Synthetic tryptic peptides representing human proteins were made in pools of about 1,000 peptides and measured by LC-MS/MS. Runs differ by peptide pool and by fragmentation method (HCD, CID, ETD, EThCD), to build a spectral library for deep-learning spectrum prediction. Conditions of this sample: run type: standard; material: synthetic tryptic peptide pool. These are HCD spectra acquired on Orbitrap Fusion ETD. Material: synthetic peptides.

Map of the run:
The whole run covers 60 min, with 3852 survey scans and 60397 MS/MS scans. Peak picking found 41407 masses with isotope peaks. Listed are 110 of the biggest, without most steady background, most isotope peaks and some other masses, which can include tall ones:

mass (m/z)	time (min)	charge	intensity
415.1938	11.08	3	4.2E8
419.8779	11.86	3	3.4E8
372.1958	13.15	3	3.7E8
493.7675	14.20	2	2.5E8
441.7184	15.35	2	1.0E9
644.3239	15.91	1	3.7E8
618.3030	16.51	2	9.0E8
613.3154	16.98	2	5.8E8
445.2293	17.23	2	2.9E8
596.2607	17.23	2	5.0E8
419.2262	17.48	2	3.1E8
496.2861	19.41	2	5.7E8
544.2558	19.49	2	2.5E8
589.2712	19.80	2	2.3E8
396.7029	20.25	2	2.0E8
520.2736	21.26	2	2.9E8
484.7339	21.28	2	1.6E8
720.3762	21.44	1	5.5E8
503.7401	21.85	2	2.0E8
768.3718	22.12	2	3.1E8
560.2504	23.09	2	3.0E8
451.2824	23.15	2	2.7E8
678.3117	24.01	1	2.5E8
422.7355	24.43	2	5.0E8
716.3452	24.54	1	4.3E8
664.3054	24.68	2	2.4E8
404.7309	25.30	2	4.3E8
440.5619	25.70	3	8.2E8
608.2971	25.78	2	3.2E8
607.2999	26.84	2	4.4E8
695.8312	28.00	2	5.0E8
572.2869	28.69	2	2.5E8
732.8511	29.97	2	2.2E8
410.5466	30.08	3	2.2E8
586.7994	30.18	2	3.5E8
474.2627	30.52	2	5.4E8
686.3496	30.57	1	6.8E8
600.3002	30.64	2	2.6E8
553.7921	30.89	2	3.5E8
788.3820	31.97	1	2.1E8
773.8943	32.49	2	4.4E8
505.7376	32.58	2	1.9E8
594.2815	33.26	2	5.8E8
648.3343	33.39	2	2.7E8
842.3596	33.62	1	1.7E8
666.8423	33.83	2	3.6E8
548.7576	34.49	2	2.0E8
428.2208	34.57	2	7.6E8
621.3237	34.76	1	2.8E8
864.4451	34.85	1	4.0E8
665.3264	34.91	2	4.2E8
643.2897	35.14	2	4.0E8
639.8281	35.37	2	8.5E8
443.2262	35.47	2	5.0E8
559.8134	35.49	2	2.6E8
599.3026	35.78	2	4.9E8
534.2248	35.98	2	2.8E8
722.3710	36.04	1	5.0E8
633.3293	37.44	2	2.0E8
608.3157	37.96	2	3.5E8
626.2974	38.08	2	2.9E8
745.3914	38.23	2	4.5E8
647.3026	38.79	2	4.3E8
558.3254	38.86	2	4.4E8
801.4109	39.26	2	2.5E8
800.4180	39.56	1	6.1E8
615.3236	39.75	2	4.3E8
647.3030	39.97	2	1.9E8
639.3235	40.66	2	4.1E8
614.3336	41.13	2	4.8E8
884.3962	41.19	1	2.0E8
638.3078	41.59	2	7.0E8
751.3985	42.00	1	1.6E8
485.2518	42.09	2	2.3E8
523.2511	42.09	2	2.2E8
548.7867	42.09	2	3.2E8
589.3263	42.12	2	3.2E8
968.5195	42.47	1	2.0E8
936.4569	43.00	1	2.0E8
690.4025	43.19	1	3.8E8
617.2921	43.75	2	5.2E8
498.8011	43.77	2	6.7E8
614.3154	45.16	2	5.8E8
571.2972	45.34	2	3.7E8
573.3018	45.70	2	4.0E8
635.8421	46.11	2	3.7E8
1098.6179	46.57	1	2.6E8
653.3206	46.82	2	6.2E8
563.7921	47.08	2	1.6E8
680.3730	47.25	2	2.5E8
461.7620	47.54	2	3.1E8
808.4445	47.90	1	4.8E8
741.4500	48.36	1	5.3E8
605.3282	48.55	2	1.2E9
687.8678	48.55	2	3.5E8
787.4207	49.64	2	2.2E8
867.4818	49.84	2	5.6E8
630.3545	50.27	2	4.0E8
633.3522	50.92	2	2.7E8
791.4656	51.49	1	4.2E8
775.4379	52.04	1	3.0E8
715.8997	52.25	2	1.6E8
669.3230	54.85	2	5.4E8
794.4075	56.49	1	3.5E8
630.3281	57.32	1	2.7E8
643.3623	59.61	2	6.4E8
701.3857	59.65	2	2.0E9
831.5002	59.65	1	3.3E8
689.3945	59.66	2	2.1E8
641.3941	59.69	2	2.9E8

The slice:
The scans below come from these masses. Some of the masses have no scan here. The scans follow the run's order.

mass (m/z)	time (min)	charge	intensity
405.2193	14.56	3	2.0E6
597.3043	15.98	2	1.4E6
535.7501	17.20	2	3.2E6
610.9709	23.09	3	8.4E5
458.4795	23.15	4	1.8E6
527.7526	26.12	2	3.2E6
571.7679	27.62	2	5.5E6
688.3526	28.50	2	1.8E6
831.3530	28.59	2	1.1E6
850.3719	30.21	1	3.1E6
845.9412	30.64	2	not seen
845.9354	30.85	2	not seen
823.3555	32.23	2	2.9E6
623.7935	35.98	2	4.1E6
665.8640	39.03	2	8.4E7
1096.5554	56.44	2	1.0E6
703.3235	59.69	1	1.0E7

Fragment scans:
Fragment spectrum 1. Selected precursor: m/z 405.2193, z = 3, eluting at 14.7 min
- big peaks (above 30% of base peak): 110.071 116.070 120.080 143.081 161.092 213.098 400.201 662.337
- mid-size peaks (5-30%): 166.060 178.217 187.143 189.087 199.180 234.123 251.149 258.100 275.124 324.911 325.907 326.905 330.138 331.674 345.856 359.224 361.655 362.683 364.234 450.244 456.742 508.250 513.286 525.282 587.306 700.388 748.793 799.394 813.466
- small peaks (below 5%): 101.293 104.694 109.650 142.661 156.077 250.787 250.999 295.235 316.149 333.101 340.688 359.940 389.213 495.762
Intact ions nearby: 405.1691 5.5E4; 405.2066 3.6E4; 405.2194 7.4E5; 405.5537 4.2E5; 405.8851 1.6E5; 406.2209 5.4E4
Call: STLIHHQAIHG
Confidence: confident
Fragment assignments: 213.098 -> y2; 525.282 -> y5; 662.337 -> y6; 331.674 -> y6 2+; 799.394 -> y7; 400.201 -> y7 2+; 456.742 -> y8 2+; 513.286 -> y9 2+; 189.087 -> b2; 508.250 -> y5-NH3; 161.092 -> a2; 251.149 -> IH internal; 275.124 -> HH internal; 364.234 -> LIH internal; 450.244 -> HQAI internal; 110.071 -> imm(H)

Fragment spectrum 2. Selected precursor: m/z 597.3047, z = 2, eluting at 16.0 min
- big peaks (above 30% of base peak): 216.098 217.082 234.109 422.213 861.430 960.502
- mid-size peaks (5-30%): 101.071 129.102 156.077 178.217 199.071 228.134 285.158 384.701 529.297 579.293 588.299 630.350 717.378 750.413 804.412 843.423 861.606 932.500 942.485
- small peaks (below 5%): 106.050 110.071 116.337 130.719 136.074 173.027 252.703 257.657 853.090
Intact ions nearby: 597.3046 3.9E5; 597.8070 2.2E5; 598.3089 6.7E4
Call: KVSDVTSSGVQS
Confidence: confident
Fragment assignments: 106.050 -> y1; 234.109 -> y2; 529.297 -> b5; 630.350 -> b6; 717.378 -> b7; 804.412 -> b8; 861.430 -> b9; 960.502 -> b10; 216.098 -> y2-H2O; 217.082 -> y2-NH3; 843.423 -> b9-H2O; 422.213 -> b9-H2O 2+; 942.485 -> b10-H2O; 588.299 -> p-H2O 2+; 228.134 -> VQ internal; 285.158 -> GVQ internal; 101.071 -> imm(Q)

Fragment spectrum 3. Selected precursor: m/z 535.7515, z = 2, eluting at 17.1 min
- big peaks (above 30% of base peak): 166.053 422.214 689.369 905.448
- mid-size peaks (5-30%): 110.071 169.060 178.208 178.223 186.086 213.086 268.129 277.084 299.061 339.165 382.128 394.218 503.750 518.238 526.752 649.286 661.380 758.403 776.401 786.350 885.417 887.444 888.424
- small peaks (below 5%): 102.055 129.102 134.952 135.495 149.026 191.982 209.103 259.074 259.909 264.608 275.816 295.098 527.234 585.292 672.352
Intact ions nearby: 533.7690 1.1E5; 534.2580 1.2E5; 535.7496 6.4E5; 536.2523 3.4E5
Call: GQVHPGISEM[Oxidation]
Confidence: confident
Fragment assignments: 166.053 -> y1; 295.098 -> y2; 382.128 -> y3; 649.286 -> y6; 786.350 -> y7; 885.417 -> y8; 186.086 -> b2; 422.214 -> b4; 689.369 -> b7; 776.401 -> b8; 905.448 -> b9; 277.084 -> y2-H2O; 169.060 -> b2-NH3; 268.129 -> b3-NH3; 672.352 -> b7-NH3; 758.403 -> b8-H2O; 887.444 -> b9-H2O; 888.424 -> b9-NH3; 394.218 -> a4; 661.380 -> a7; 503.750 -> p-CH4SO 2+; 526.752 -> p-H2O 2+; 527.234 -> p-NH3 2+; 102.055 -> imm(E); 110.071 -> imm(H)

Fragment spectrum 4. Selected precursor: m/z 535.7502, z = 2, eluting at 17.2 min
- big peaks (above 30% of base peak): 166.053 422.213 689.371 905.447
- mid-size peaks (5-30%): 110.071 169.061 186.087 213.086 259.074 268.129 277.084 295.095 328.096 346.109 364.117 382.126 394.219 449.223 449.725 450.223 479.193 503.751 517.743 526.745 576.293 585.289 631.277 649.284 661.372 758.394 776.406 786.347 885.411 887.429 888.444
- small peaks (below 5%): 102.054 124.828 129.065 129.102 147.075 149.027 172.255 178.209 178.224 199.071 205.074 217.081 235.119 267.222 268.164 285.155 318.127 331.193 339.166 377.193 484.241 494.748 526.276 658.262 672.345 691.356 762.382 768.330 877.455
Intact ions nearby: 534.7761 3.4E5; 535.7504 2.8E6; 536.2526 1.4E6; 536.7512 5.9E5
Same precursor as scan 3 and at about the same time. The peaks in common include scan 3's b8, b9, y1, y2, y3, y6, y7 and y8.
Call: GQVHPGISEM[Oxidation]
Confidence: confident
Fragment assignments: 166.053 -> y1; 295.095 -> y2; 382.126 -> y3; 649.284 -> y6; 786.347 -> y7; 885.411 -> y8; 186.087 -> b2; 285.155 -> b3; 422.213 -> b4; 576.293 -> b6; 689.371 -> b7; 776.406 -> b8; 905.447 -> b9; 277.084 -> y2-H2O; 318.127 -> y3-CH4SO; 364.117 -> y3-H2O; 585.289 -> y6-CH4SO; 631.277 -> y6-H2O; 768.330 -> y7-H2O; 169.061 -> b2-NH3; 268.129 -> b3-NH3; 672.345 -> b7-NH3; 758.394 -> b8-H2O; 887.429 -> b9-H2O; 394.219 -> a4; 661.372 -> a7; 877.455 -> a9; 503.751 -> p-CH4SO 2+; 526.745 -> p-H2O 2+; 199.071 -> SE-H2O internal; 217.081 -> SE internal; 235.119 -> HP internal; 268.164 -> PGI internal; 484.241 -> PGISE internal; 102.054 -> imm(E); 110.071 -> imm(H)

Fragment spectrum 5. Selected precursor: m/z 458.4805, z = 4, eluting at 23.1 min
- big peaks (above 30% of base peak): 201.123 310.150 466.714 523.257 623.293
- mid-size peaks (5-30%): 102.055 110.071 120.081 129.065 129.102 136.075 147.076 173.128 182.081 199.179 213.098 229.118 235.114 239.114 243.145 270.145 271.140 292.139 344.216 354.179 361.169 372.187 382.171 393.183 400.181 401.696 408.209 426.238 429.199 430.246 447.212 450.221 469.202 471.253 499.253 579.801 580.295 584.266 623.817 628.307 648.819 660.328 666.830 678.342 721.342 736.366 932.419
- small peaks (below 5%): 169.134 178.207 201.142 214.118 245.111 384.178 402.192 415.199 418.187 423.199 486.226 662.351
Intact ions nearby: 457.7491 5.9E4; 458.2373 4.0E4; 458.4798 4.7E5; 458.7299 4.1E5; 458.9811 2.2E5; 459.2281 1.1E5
Call: VEGGGVSSLLPNHHHPHG
Confidence: confident
Fragment assignments: 213.098 -> y2; 310.150 -> y3; 447.212 -> y4; 584.266 -> y5; 361.169 -> y6 2+; 418.187 -> y7 2+; 932.419 -> y8; 466.714 -> y8 2+; 523.257 -> y9 2+; 579.801 -> y10 2+; 666.830 -> y12 2+; 229.118 -> b2; 400.181 -> b5; 499.253 -> b6; 292.139 -> y3-H2O; 429.199 -> y4-H2O; 736.366 -> y14-NH3 2+; 382.171 -> b5-H2O; 201.123 -> a2; 372.187 -> a5; 471.253 -> a6; 214.118 -> GGV internal; 271.140 -> GGGV internal; 102.055 -> imm(E); 110.071 -> imm(H)

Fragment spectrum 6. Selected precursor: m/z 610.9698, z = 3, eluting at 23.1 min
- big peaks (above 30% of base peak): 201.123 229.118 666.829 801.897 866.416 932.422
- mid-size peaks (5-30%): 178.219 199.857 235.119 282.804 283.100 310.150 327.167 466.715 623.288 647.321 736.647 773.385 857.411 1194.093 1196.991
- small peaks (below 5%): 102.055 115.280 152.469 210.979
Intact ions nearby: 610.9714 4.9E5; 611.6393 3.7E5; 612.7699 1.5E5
The same neutral mass as scan 5, at another charge and at about the same time. Recurring here: that scan's b2, y3, y8, y8 2+ and y12 2+.
Call: VEGGGVSSLLPNHHHPHG
Confidence: probable
Fragment assignments: 310.150 -> y3; 932.422 -> y8; 466.715 -> y8 2+; 666.829 -> y12 2+; 773.385 -> y15 2+; 801.897 -> y16 2+; 866.416 -> y17 2+; 229.118 -> b2; 857.411 -> y17-H2O 2+; 201.123 -> a2; 235.119 -> HP internal; 102.055 -> imm(E)

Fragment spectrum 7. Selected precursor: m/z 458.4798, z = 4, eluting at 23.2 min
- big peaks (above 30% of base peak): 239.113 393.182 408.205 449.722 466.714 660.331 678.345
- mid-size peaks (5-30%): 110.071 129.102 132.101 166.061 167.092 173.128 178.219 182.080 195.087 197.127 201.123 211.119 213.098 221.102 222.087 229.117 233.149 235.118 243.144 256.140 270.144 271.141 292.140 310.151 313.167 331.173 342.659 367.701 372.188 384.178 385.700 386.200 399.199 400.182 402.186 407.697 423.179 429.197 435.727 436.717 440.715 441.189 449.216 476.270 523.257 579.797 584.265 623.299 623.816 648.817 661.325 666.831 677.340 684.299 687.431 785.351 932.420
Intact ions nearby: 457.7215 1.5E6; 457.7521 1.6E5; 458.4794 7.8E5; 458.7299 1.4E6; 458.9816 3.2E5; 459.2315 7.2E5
Same neutral mass as scan 6, at another charge and at about the same time. Recurring here: scan 6's b2, y3, y8, y8 2+ and y12 2+.
Call: VEGGGVSSLLPNHHHPHG
Confidence: confident
Fragment assignments: 213.098 -> y2; 310.151 -> y3; 584.265 -> y5; 932.420 -> y8; 466.714 -> y8 2+; 523.257 -> y9 2+; 579.797 -> y10 2+; 666.831 -> y12 2+; 229.117 -> b2; 400.182 -> b5; 195.087 -> y2-H2O; 292.140 -> y3-H2O; 429.197 -> y4-H2O; 201.123 -> a2; 372.188 -> a5; 271.141 -> GGGV internal; 110.071 -> imm(H)

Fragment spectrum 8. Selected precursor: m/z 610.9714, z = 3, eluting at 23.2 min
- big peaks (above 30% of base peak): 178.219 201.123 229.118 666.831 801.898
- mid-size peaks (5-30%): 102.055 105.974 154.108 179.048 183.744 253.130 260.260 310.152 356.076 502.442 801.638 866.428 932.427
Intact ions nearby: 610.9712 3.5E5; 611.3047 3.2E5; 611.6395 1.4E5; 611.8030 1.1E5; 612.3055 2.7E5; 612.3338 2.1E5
The same neutral mass as scan 5, at another charge and at about the same time. Shared peaks include that scan's b2, y3, y8 and y12 2+.
Call: VEGGGVSSLLPNHHHPHG
Confidence: probable
Fragment assignments: 310.152 -> y3; 932.427 -> y8; 666.831 -> y12 2+; 801.898 -> y16 2+; 866.428 -> y17 2+; 229.118 -> b2; 201.123 -> a2; 102.055 -> imm(E)

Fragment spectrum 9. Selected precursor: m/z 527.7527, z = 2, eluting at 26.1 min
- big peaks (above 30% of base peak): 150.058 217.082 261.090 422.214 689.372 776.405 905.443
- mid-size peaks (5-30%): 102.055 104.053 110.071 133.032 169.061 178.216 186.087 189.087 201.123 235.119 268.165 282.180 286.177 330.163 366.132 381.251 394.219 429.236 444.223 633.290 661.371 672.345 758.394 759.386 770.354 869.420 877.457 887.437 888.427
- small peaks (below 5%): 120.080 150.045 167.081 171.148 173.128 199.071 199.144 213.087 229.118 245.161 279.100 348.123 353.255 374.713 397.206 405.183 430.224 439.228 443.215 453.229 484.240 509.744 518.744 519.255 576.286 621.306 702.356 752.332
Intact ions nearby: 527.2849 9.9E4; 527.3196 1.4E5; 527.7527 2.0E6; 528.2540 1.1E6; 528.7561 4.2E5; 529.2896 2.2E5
Relative to scan 4, the neutral mass is about 15.99 Da lighter. Recurring here: that scan's b2, b4, b6, b7, b8 and b9. Shifted by that mass: that scan's y1 to 150.058, y2 to 279.100, y3 to 366.132, y6 to 633.290, y7 to 770.354.
Call: GQVHPGISEM
Confidence: confident
Fragment assignments: 150.058 -> y1; 279.100 -> y2; 366.132 -> y3; 633.290 -> y6; 770.354 -> y7; 869.420 -> y8; 186.087 -> b2; 422.214 -> b4; 576.286 -> b6; 689.372 -> b7; 776.405 -> b8; 905.443 -> b9; 453.229 -> b9 2+; 261.090 -> y2-H2O; 348.123 -> y3-H2O; 752.332 -> y7-H2O; 169.061 -> b2-NH3; 405.183 -> b4-NH3; 672.345 -> b7-NH3; 758.394 -> b8-H2O; 887.437 -> b9-H2O; 888.427 -> b9-NH3; 444.223 -> b9-H2O 2+; 394.219 -> a4; 518.744 -> p-H2O 2+; 173.128 -> IS-CO internal; 189.087 -> SE-CO internal; 199.071 -> SE-H2O internal; 201.123 -> IS internal; 217.082 -> SE internal; 235.119 -> HP internal; 268.165 -> PGI internal; 330.163 -> ISE internal; 484.240 -> PGISE internal; 102.055 -> imm(E); 104.053 -> imm(M); 110.071 -> imm(H)

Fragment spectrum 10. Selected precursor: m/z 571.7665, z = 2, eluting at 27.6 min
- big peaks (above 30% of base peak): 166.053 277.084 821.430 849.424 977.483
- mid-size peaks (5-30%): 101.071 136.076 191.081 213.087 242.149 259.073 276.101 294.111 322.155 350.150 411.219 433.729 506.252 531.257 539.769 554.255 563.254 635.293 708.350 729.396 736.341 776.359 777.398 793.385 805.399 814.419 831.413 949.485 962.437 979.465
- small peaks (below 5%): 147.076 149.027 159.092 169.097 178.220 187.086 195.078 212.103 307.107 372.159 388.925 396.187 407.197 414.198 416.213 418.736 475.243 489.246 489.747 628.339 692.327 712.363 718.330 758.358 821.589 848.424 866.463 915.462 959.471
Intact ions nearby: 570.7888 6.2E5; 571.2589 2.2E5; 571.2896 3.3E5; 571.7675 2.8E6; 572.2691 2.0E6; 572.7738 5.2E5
Call: YWRETLQM[Oxidation]
Confidence: confident
Fragment assignments: 166.053 -> y1; 294.111 -> y2; 407.197 -> y3; 793.385 -> y6; 979.465 -> y7; 350.150 -> b2; 506.252 -> b3; 635.293 -> b4; 736.341 -> b5; 849.424 -> b6; 977.483 -> b7; 489.246 -> b7 2+; 276.101 -> y2-H2O; 277.084 -> y2-NH3; 776.359 -> y6-NH3; 915.462 -> y7-CH4SO; 962.437 -> y7-NH3; 718.330 -> b5-H2O; 831.413 -> b6-H2O; 416.213 -> b6-H2O 2+; 959.471 -> b7-H2O; 322.155 -> a2; 708.350 -> a5; 821.430 -> a6; 949.485 -> a7; 539.769 -> p-CH4SO 2+; 563.254 -> p-NH3 2+; 242.149 -> LQ internal; 101.071 -> imm(Q); 136.076 -> imm(Y); 159.092 -> imm(W); 489.747 -> b7 2+ isotope

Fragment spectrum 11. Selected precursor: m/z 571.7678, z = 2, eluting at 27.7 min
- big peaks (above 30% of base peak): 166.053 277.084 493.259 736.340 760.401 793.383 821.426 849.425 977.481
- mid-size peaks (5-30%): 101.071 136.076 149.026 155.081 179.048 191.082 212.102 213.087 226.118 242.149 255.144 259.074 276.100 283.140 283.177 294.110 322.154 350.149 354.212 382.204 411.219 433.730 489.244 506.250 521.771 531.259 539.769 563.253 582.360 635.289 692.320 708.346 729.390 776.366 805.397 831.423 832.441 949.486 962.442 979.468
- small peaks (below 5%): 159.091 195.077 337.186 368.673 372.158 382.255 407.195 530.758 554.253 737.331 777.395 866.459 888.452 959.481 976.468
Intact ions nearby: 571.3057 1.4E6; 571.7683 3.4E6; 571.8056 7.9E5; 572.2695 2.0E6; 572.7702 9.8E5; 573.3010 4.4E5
The same precursor as scan 10 and at about the same time. Recurring here: that scan's b6, b7, b7 2+, y1, y2, y3, y6 and y7.
Call: YWRETLQM[Oxidation]
Confidence: confident
Fragment assignments: 166.053 -> y1; 294.110 -> y2; 407.195 -> y3; 793.383 -> y6; 979.468 -> y7; 350.149 -> b2; 506.250 -> b3; 635.289 -> b4; 736.340 -> b5; 368.673 -> b5 2+; 849.425 -> b6; 977.481 -> b7; 489.244 -> b7 2+; 276.100 -> y2-H2O; 277.084 -> y2-NH3; 729.390 -> y6-CH4SO; 962.442 -> y7-NH3; 322.154 -> a2; 708.346 -> a5; 821.426 -> a6; 949.486 -> a7; 539.769 -> p-CH4SO 2+; 563.253 -> p-NH3 2+; 242.149 -> LQ internal; 101.071 -> imm(Q); 136.076 -> imm(Y); 159.091 -> imm(W)

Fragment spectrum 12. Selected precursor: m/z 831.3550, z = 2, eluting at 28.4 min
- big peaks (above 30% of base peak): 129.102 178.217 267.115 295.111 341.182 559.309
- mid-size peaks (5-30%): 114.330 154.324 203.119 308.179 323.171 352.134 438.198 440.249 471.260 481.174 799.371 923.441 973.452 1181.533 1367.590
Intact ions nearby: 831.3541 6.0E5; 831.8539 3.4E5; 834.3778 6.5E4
Call: M[Oxidation]FGEEESYNPDKVT
Confidence: probable
Fragment assignments: 559.309 -> y5; 923.441 -> y8; 1181.533 -> y10; 1367.590 -> y12; 295.111 -> b2; 352.134 -> b3; 481.174 -> b4; 267.115 -> a2; 341.182 -> PDK internal; 440.249 -> PDKV internal

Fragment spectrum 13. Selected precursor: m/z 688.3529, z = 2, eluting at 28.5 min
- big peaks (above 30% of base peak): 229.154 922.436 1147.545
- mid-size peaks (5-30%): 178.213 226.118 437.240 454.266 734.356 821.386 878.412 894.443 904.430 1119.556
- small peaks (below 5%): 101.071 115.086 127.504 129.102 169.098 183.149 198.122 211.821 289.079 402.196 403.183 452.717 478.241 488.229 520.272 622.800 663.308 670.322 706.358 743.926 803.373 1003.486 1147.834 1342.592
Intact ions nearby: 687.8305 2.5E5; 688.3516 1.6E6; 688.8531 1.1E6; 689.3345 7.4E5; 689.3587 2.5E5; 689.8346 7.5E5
Call: SRFSGAGASTPQPL
Confidence: confident
Fragment assignments: 229.154 -> y2; 454.266 -> y4; 478.241 -> b4; 734.356 -> b8; 821.386 -> b9; 922.436 -> b10; 1147.545 -> b12; 622.800 -> b13 2+; 437.240 -> y4-NH3; 803.373 -> b9-H2O; 402.196 -> b9-H2O 2+; 904.430 -> b10-H2O; 452.717 -> b10-H2O 2+; 706.358 -> a8; 894.443 -> a10; 1119.556 -> a12; 198.122 -> PQ-CO internal; 226.118 -> PQ internal; 101.071 -> imm(Q)

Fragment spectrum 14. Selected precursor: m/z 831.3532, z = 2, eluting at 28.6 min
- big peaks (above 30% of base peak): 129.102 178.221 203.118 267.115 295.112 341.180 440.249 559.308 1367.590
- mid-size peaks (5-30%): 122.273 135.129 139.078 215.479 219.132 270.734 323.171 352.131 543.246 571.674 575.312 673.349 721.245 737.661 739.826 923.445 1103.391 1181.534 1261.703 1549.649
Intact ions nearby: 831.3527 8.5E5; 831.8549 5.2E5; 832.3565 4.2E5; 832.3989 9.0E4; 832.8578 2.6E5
Same precursor as scan 12 and at about the same time. The peaks in common include that scan's b2, b3, y5, y8, y10 and y12.
Call: M[Oxidation]FGEEESYNPDKVT
Confidence: confident
Fragment assignments: 219.132 -> y2; 559.308 -> y5; 673.349 -> y6; 923.445 -> y8; 1181.534 -> y10; 1367.590 -> y12; 295.112 -> b2; 352.131 -> b3; 1103.391 -> b9; 721.245 -> b6-H2O; 267.115 -> a2; 341.180 -> PDK internal; 440.249 -> PDKV internal

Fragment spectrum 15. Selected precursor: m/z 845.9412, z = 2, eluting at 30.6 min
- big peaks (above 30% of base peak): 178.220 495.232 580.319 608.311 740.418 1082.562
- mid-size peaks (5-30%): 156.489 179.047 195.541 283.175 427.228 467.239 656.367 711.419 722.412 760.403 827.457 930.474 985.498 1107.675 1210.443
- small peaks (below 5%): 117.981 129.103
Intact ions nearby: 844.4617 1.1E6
Call: NVSGHLPPGAPGKVSIC[Carbamidomethyl] with an M+1 precursor
Confidence: probable
Fragment assignments: 179.047 -> y1; 760.403 -> y7; 985.498 -> y10; 1082.562 -> y11; 495.232 -> b5; 608.311 -> b6; 930.474 -> b10; 656.367 -> b14 2+; 580.319 -> a6; 283.175 -> PGK internal

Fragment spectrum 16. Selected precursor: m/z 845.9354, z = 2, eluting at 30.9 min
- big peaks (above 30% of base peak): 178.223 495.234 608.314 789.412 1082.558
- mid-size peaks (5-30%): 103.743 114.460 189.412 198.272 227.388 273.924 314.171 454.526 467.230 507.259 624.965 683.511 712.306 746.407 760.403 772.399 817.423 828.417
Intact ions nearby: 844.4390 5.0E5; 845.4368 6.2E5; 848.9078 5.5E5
Call: NVSGHLPPGAPGKVSIC[Carbamidomethyl] with an M+1 precursor
Confidence: possible
Fragment assignments: 760.403 -> y7; 1082.558 -> y11; 495.234 -> b5; 608.314 -> b6

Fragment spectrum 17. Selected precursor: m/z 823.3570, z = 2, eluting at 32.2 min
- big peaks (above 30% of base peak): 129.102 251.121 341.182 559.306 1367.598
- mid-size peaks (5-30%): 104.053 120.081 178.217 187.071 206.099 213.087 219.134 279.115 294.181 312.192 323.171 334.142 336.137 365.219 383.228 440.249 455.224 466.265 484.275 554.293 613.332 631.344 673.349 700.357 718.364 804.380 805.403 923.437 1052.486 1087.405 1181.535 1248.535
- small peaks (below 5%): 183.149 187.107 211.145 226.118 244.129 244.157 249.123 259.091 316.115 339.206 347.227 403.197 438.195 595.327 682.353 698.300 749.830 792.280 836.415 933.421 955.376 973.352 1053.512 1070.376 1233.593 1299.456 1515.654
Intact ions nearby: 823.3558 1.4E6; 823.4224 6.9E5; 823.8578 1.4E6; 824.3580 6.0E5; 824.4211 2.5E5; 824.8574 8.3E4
Relative to scan 14, this peptide measures about 15.99 Da lighter. Shared peaks include scan 14's y2, y5, y6, y8, y10 and y12. Moved by the same mass: scan 14's b2 to 279.115, b3 to 336.137, b9 to 1087.405.
Call: MFGEEESYNPDKVT
Confidence: confident
Fragment assignments: 219.134 -> y2; 347.227 -> y3; 559.306 -> y5; 673.349 -> y6; 836.415 -> y7; 923.437 -> y8; 1052.486 -> y9; 1181.535 -> y10; 1367.598 -> y12; 279.115 -> b2; 336.137 -> b3; 973.352 -> b8; 1087.405 -> b9; 792.280 -> b7-H2O; 1070.376 -> b9-NH3; 251.121 -> a2; 187.071 -> GE internal; 213.087 -> PD internal; 244.129 -> DK internal; 259.091 -> EE internal; 316.115 -> GEE internal; 334.142 -> FGE internal; 341.182 -> PDK internal; 440.249 -> PDKV internal; 455.224 -> NPDK internal; 104.053 -> imm(M); 120.081 -> imm(F)

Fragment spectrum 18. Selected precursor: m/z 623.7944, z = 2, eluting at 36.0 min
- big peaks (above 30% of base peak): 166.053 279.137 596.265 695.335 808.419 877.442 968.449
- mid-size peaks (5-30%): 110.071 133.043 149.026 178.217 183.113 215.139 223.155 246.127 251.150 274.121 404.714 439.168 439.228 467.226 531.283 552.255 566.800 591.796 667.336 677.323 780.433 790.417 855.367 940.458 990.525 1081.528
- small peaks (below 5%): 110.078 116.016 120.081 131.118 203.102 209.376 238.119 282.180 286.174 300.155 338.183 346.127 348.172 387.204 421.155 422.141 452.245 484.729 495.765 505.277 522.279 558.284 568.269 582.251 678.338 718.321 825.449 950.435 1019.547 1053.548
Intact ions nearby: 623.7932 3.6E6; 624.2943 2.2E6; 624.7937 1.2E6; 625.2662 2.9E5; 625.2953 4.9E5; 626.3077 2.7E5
Call: HISEEVLC[Carbamidomethyl]IM[Oxidation]
Confidence: confident
Fragment assignments: 166.053 -> y1; 279.137 -> y2; 439.168 -> y3; 552.255 -> y4; 251.150 -> b2; 338.183 -> b3; 467.226 -> b4; 596.265 -> b5; 695.335 -> b6; 348.172 -> b6 2+; 808.419 -> b7; 404.714 -> b7 2+; 968.449 -> b8; 484.729 -> b8 2+; 1081.528 -> b9; 215.139 -> y2-CH4SO; 421.155 -> y3-H2O; 677.323 -> b6-H2O; 790.417 -> b7-H2O; 950.435 -> b8-H2O; 223.155 -> a2; 439.228 -> a4; 568.269 -> a5; 667.336 -> a6; 940.458 -> a8; 591.796 -> p-CH4SO 2+; 246.127 -> LC[Carbamidomethyl]-CO internal; 274.121 -> LC[Carbamidomethyl] internal; 387.204 -> LC[Carbamidomethyl]I internal; 110.071 -> imm(H); 133.043 -> imm(C(cam))

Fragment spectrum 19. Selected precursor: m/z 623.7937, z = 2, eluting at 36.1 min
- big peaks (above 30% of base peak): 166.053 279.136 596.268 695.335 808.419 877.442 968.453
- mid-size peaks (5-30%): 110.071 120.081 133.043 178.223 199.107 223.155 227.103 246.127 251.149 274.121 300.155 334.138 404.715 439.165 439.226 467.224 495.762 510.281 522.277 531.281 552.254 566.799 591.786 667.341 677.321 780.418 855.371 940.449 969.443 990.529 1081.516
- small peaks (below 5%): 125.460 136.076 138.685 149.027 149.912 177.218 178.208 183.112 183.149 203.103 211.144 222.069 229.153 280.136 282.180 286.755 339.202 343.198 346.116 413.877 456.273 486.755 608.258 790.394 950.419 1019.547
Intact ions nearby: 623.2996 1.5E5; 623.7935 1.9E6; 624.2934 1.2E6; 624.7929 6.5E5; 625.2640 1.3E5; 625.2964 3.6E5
The same precursor as scan 18 and at about the same time. Shared peaks include scan 18's b6, b7, b7 2+, b8, y1, y2, y3 and y4.
Call: HISEEVLC[Carbamidomethyl]IM[Oxidation]
Confidence: confident
Fragment assignments: 166.053 -> y1; 279.136 -> y2; 439.165 -> y3; 552.254 -> y4; 251.149 -> b2; 467.224 -> b4; 596.268 -> b5; 695.335 -> b6; 808.419 -> b7; 404.715 -> b7 2+; 968.453 -> b8; 677.321 -> b6-H2O; 223.155 -> a2; 439.226 -> a4; 667.341 -> a6; 940.449 -> a8; 246.127 -> LC[Carbamidomethyl]-CO internal; 274.121 -> LC[Carbamidomethyl] internal; 110.071 -> imm(H); 133.043 -> imm(C(cam))

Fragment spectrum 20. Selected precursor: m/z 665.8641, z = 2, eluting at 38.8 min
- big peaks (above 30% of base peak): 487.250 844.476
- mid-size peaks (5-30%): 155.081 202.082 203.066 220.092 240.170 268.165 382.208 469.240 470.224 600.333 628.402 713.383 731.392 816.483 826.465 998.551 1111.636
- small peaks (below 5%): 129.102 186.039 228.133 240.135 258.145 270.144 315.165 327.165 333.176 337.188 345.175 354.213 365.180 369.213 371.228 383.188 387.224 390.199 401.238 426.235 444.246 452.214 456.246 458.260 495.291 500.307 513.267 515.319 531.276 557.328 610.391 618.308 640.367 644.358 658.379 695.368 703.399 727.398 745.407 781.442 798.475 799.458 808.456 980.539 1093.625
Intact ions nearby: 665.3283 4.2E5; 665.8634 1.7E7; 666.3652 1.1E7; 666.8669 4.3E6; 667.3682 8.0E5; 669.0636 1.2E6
Call: EKSVSSIIPGINS
Confidence: confident
Fragment assignments: 220.092 -> y2; 333.176 -> y3; 390.199 -> y4; 487.250 -> y5; 600.333 -> y6; 258.145 -> b2; 345.175 -> b3; 444.246 -> b4; 531.276 -> b5; 618.308 -> b6; 731.392 -> b7; 844.476 -> b8; 998.551 -> b10; 1111.636 -> b11; 202.082 -> y2-H2O; 203.066 -> y2-NH3; 315.165 -> y3-H2O; 469.240 -> y5-H2O; 470.224 -> y5-NH3; 240.135 -> b2-H2O; 327.165 -> b3-H2O; 426.235 -> b4-H2O; 513.267 -> b5-H2O; 713.383 -> b7-H2O; 826.465 -> b8-H2O; 980.539 -> b10-H2O; 1093.625 -> b11-H2O; 703.399 -> a7; 816.483 -> a8; 155.081 -> PG internal; 228.133 -> IN internal; 268.165 -> IPG internal; 382.208 -> PGIN internal; 387.224 -> VSSI internal; 401.238 -> SSII internal

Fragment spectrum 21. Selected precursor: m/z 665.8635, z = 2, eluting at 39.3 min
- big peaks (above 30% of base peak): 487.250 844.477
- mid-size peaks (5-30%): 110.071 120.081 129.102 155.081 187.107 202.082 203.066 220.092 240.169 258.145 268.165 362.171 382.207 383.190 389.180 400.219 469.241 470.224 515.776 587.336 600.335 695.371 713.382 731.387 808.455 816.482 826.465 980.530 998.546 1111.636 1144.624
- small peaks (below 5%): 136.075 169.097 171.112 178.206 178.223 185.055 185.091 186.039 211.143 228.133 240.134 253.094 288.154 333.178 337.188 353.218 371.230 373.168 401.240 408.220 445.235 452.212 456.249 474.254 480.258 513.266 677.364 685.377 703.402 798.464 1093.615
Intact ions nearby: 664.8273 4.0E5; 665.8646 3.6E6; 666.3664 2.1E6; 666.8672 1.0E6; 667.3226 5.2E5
The same precursor as scan 20. The peaks in common include that scan's b7, b8, b10, b11, y2, y3, y5 and y6.
Call: EKSVSSIIPGINS
Confidence: probable
Fragment assignments: 220.092 -> y2; 333.178 -> y3; 487.250 -> y5; 600.335 -> y6; 258.145 -> b2; 731.387 -> b7; 844.477 -> b8; 998.546 -> b10; 1111.636 -> b11; 202.082 -> y2-H2O; 203.066 -> y2-NH3; 373.168 -> y4-NH3; 469.241 -> y5-H2O; 470.224 -> y5-NH3; 240.134 -> b2-H2O; 513.266 -> b5-H2O; 713.382 -> b7-H2O; 826.465 -> b8-H2O; 1093.615 -> b11-H2O; 703.402 -> a7; 816.482 -> a8; 155.081 -> PG internal; 169.097 -> SV-H2O internal; 171.112 -> GI internal; 187.107 -> SV internal; 211.143 -> IP internal; 228.133 -> IN internal; 268.165 -> IPG internal; 288.154 -> SSI internal; 382.207 -> PGIN internal; 401.240 -> SSII internal

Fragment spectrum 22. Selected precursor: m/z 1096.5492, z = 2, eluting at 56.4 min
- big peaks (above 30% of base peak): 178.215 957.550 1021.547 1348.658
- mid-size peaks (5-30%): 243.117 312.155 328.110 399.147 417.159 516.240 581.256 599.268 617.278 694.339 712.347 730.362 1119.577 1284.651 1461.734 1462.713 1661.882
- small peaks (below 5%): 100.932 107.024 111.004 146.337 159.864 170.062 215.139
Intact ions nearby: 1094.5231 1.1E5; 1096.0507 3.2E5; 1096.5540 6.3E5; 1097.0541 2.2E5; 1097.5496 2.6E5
Call: AEDTISILPDDPRQM[Oxidation]TLLF with an M+1 precursor
Confidence: likely
Other possibilities: AEDTISILPDDP[Oxidation]RQMTLLF with an M+1 precursor (unlikely)
Fragment assignments (top candidate): 1021.547 -> y8; 1348.658 -> y11; 1461.734 -> y12; 1661.882 -> y14; 417.159 -> b4; 617.278 -> b6; 730.362 -> b7; 712.347 -> b13 2+; 957.550 -> y8-CH4SO; 1284.651 -> y11-CH4SO; 399.147 -> b4-H2O; 599.268 -> b6-H2O; 215.139 -> TI internal

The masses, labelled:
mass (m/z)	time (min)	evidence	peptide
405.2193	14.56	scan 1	STLIHHQAIHG
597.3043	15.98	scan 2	KVSDVTSSGVQS
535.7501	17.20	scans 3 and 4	GQVHPGISEM[Oxidation]
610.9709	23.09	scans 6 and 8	VEGGGVSSLLPNHHHPHG
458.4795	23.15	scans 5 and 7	VEGGGVSSLLPNHHHPHG
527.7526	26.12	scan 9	GQVHPGISEM
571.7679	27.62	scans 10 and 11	YWRETLQM[Oxidation]
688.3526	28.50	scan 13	SRFSGAGASTPQPL
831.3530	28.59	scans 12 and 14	M[Oxidation]FGEEESYNPDKVT
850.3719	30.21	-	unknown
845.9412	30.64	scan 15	NVSGHLPPGAPGKVSIC[Carbamidomethyl] with an M+1 precursor
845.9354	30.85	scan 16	NVSGHLPPGAPGKVSIC[Carbamidomethyl] with an M+1 precursor (uncertain)
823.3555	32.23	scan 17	MFGEEESYNPDKVT
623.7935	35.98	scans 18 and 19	HISEEVLC[Carbamidomethyl]IM[Oxidation]
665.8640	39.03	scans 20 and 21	EKSVSSIIPGINS
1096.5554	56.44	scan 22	AEDTISILPDDPRQM[Oxidation]TLLF with an M+1 precursor (site uncertain)
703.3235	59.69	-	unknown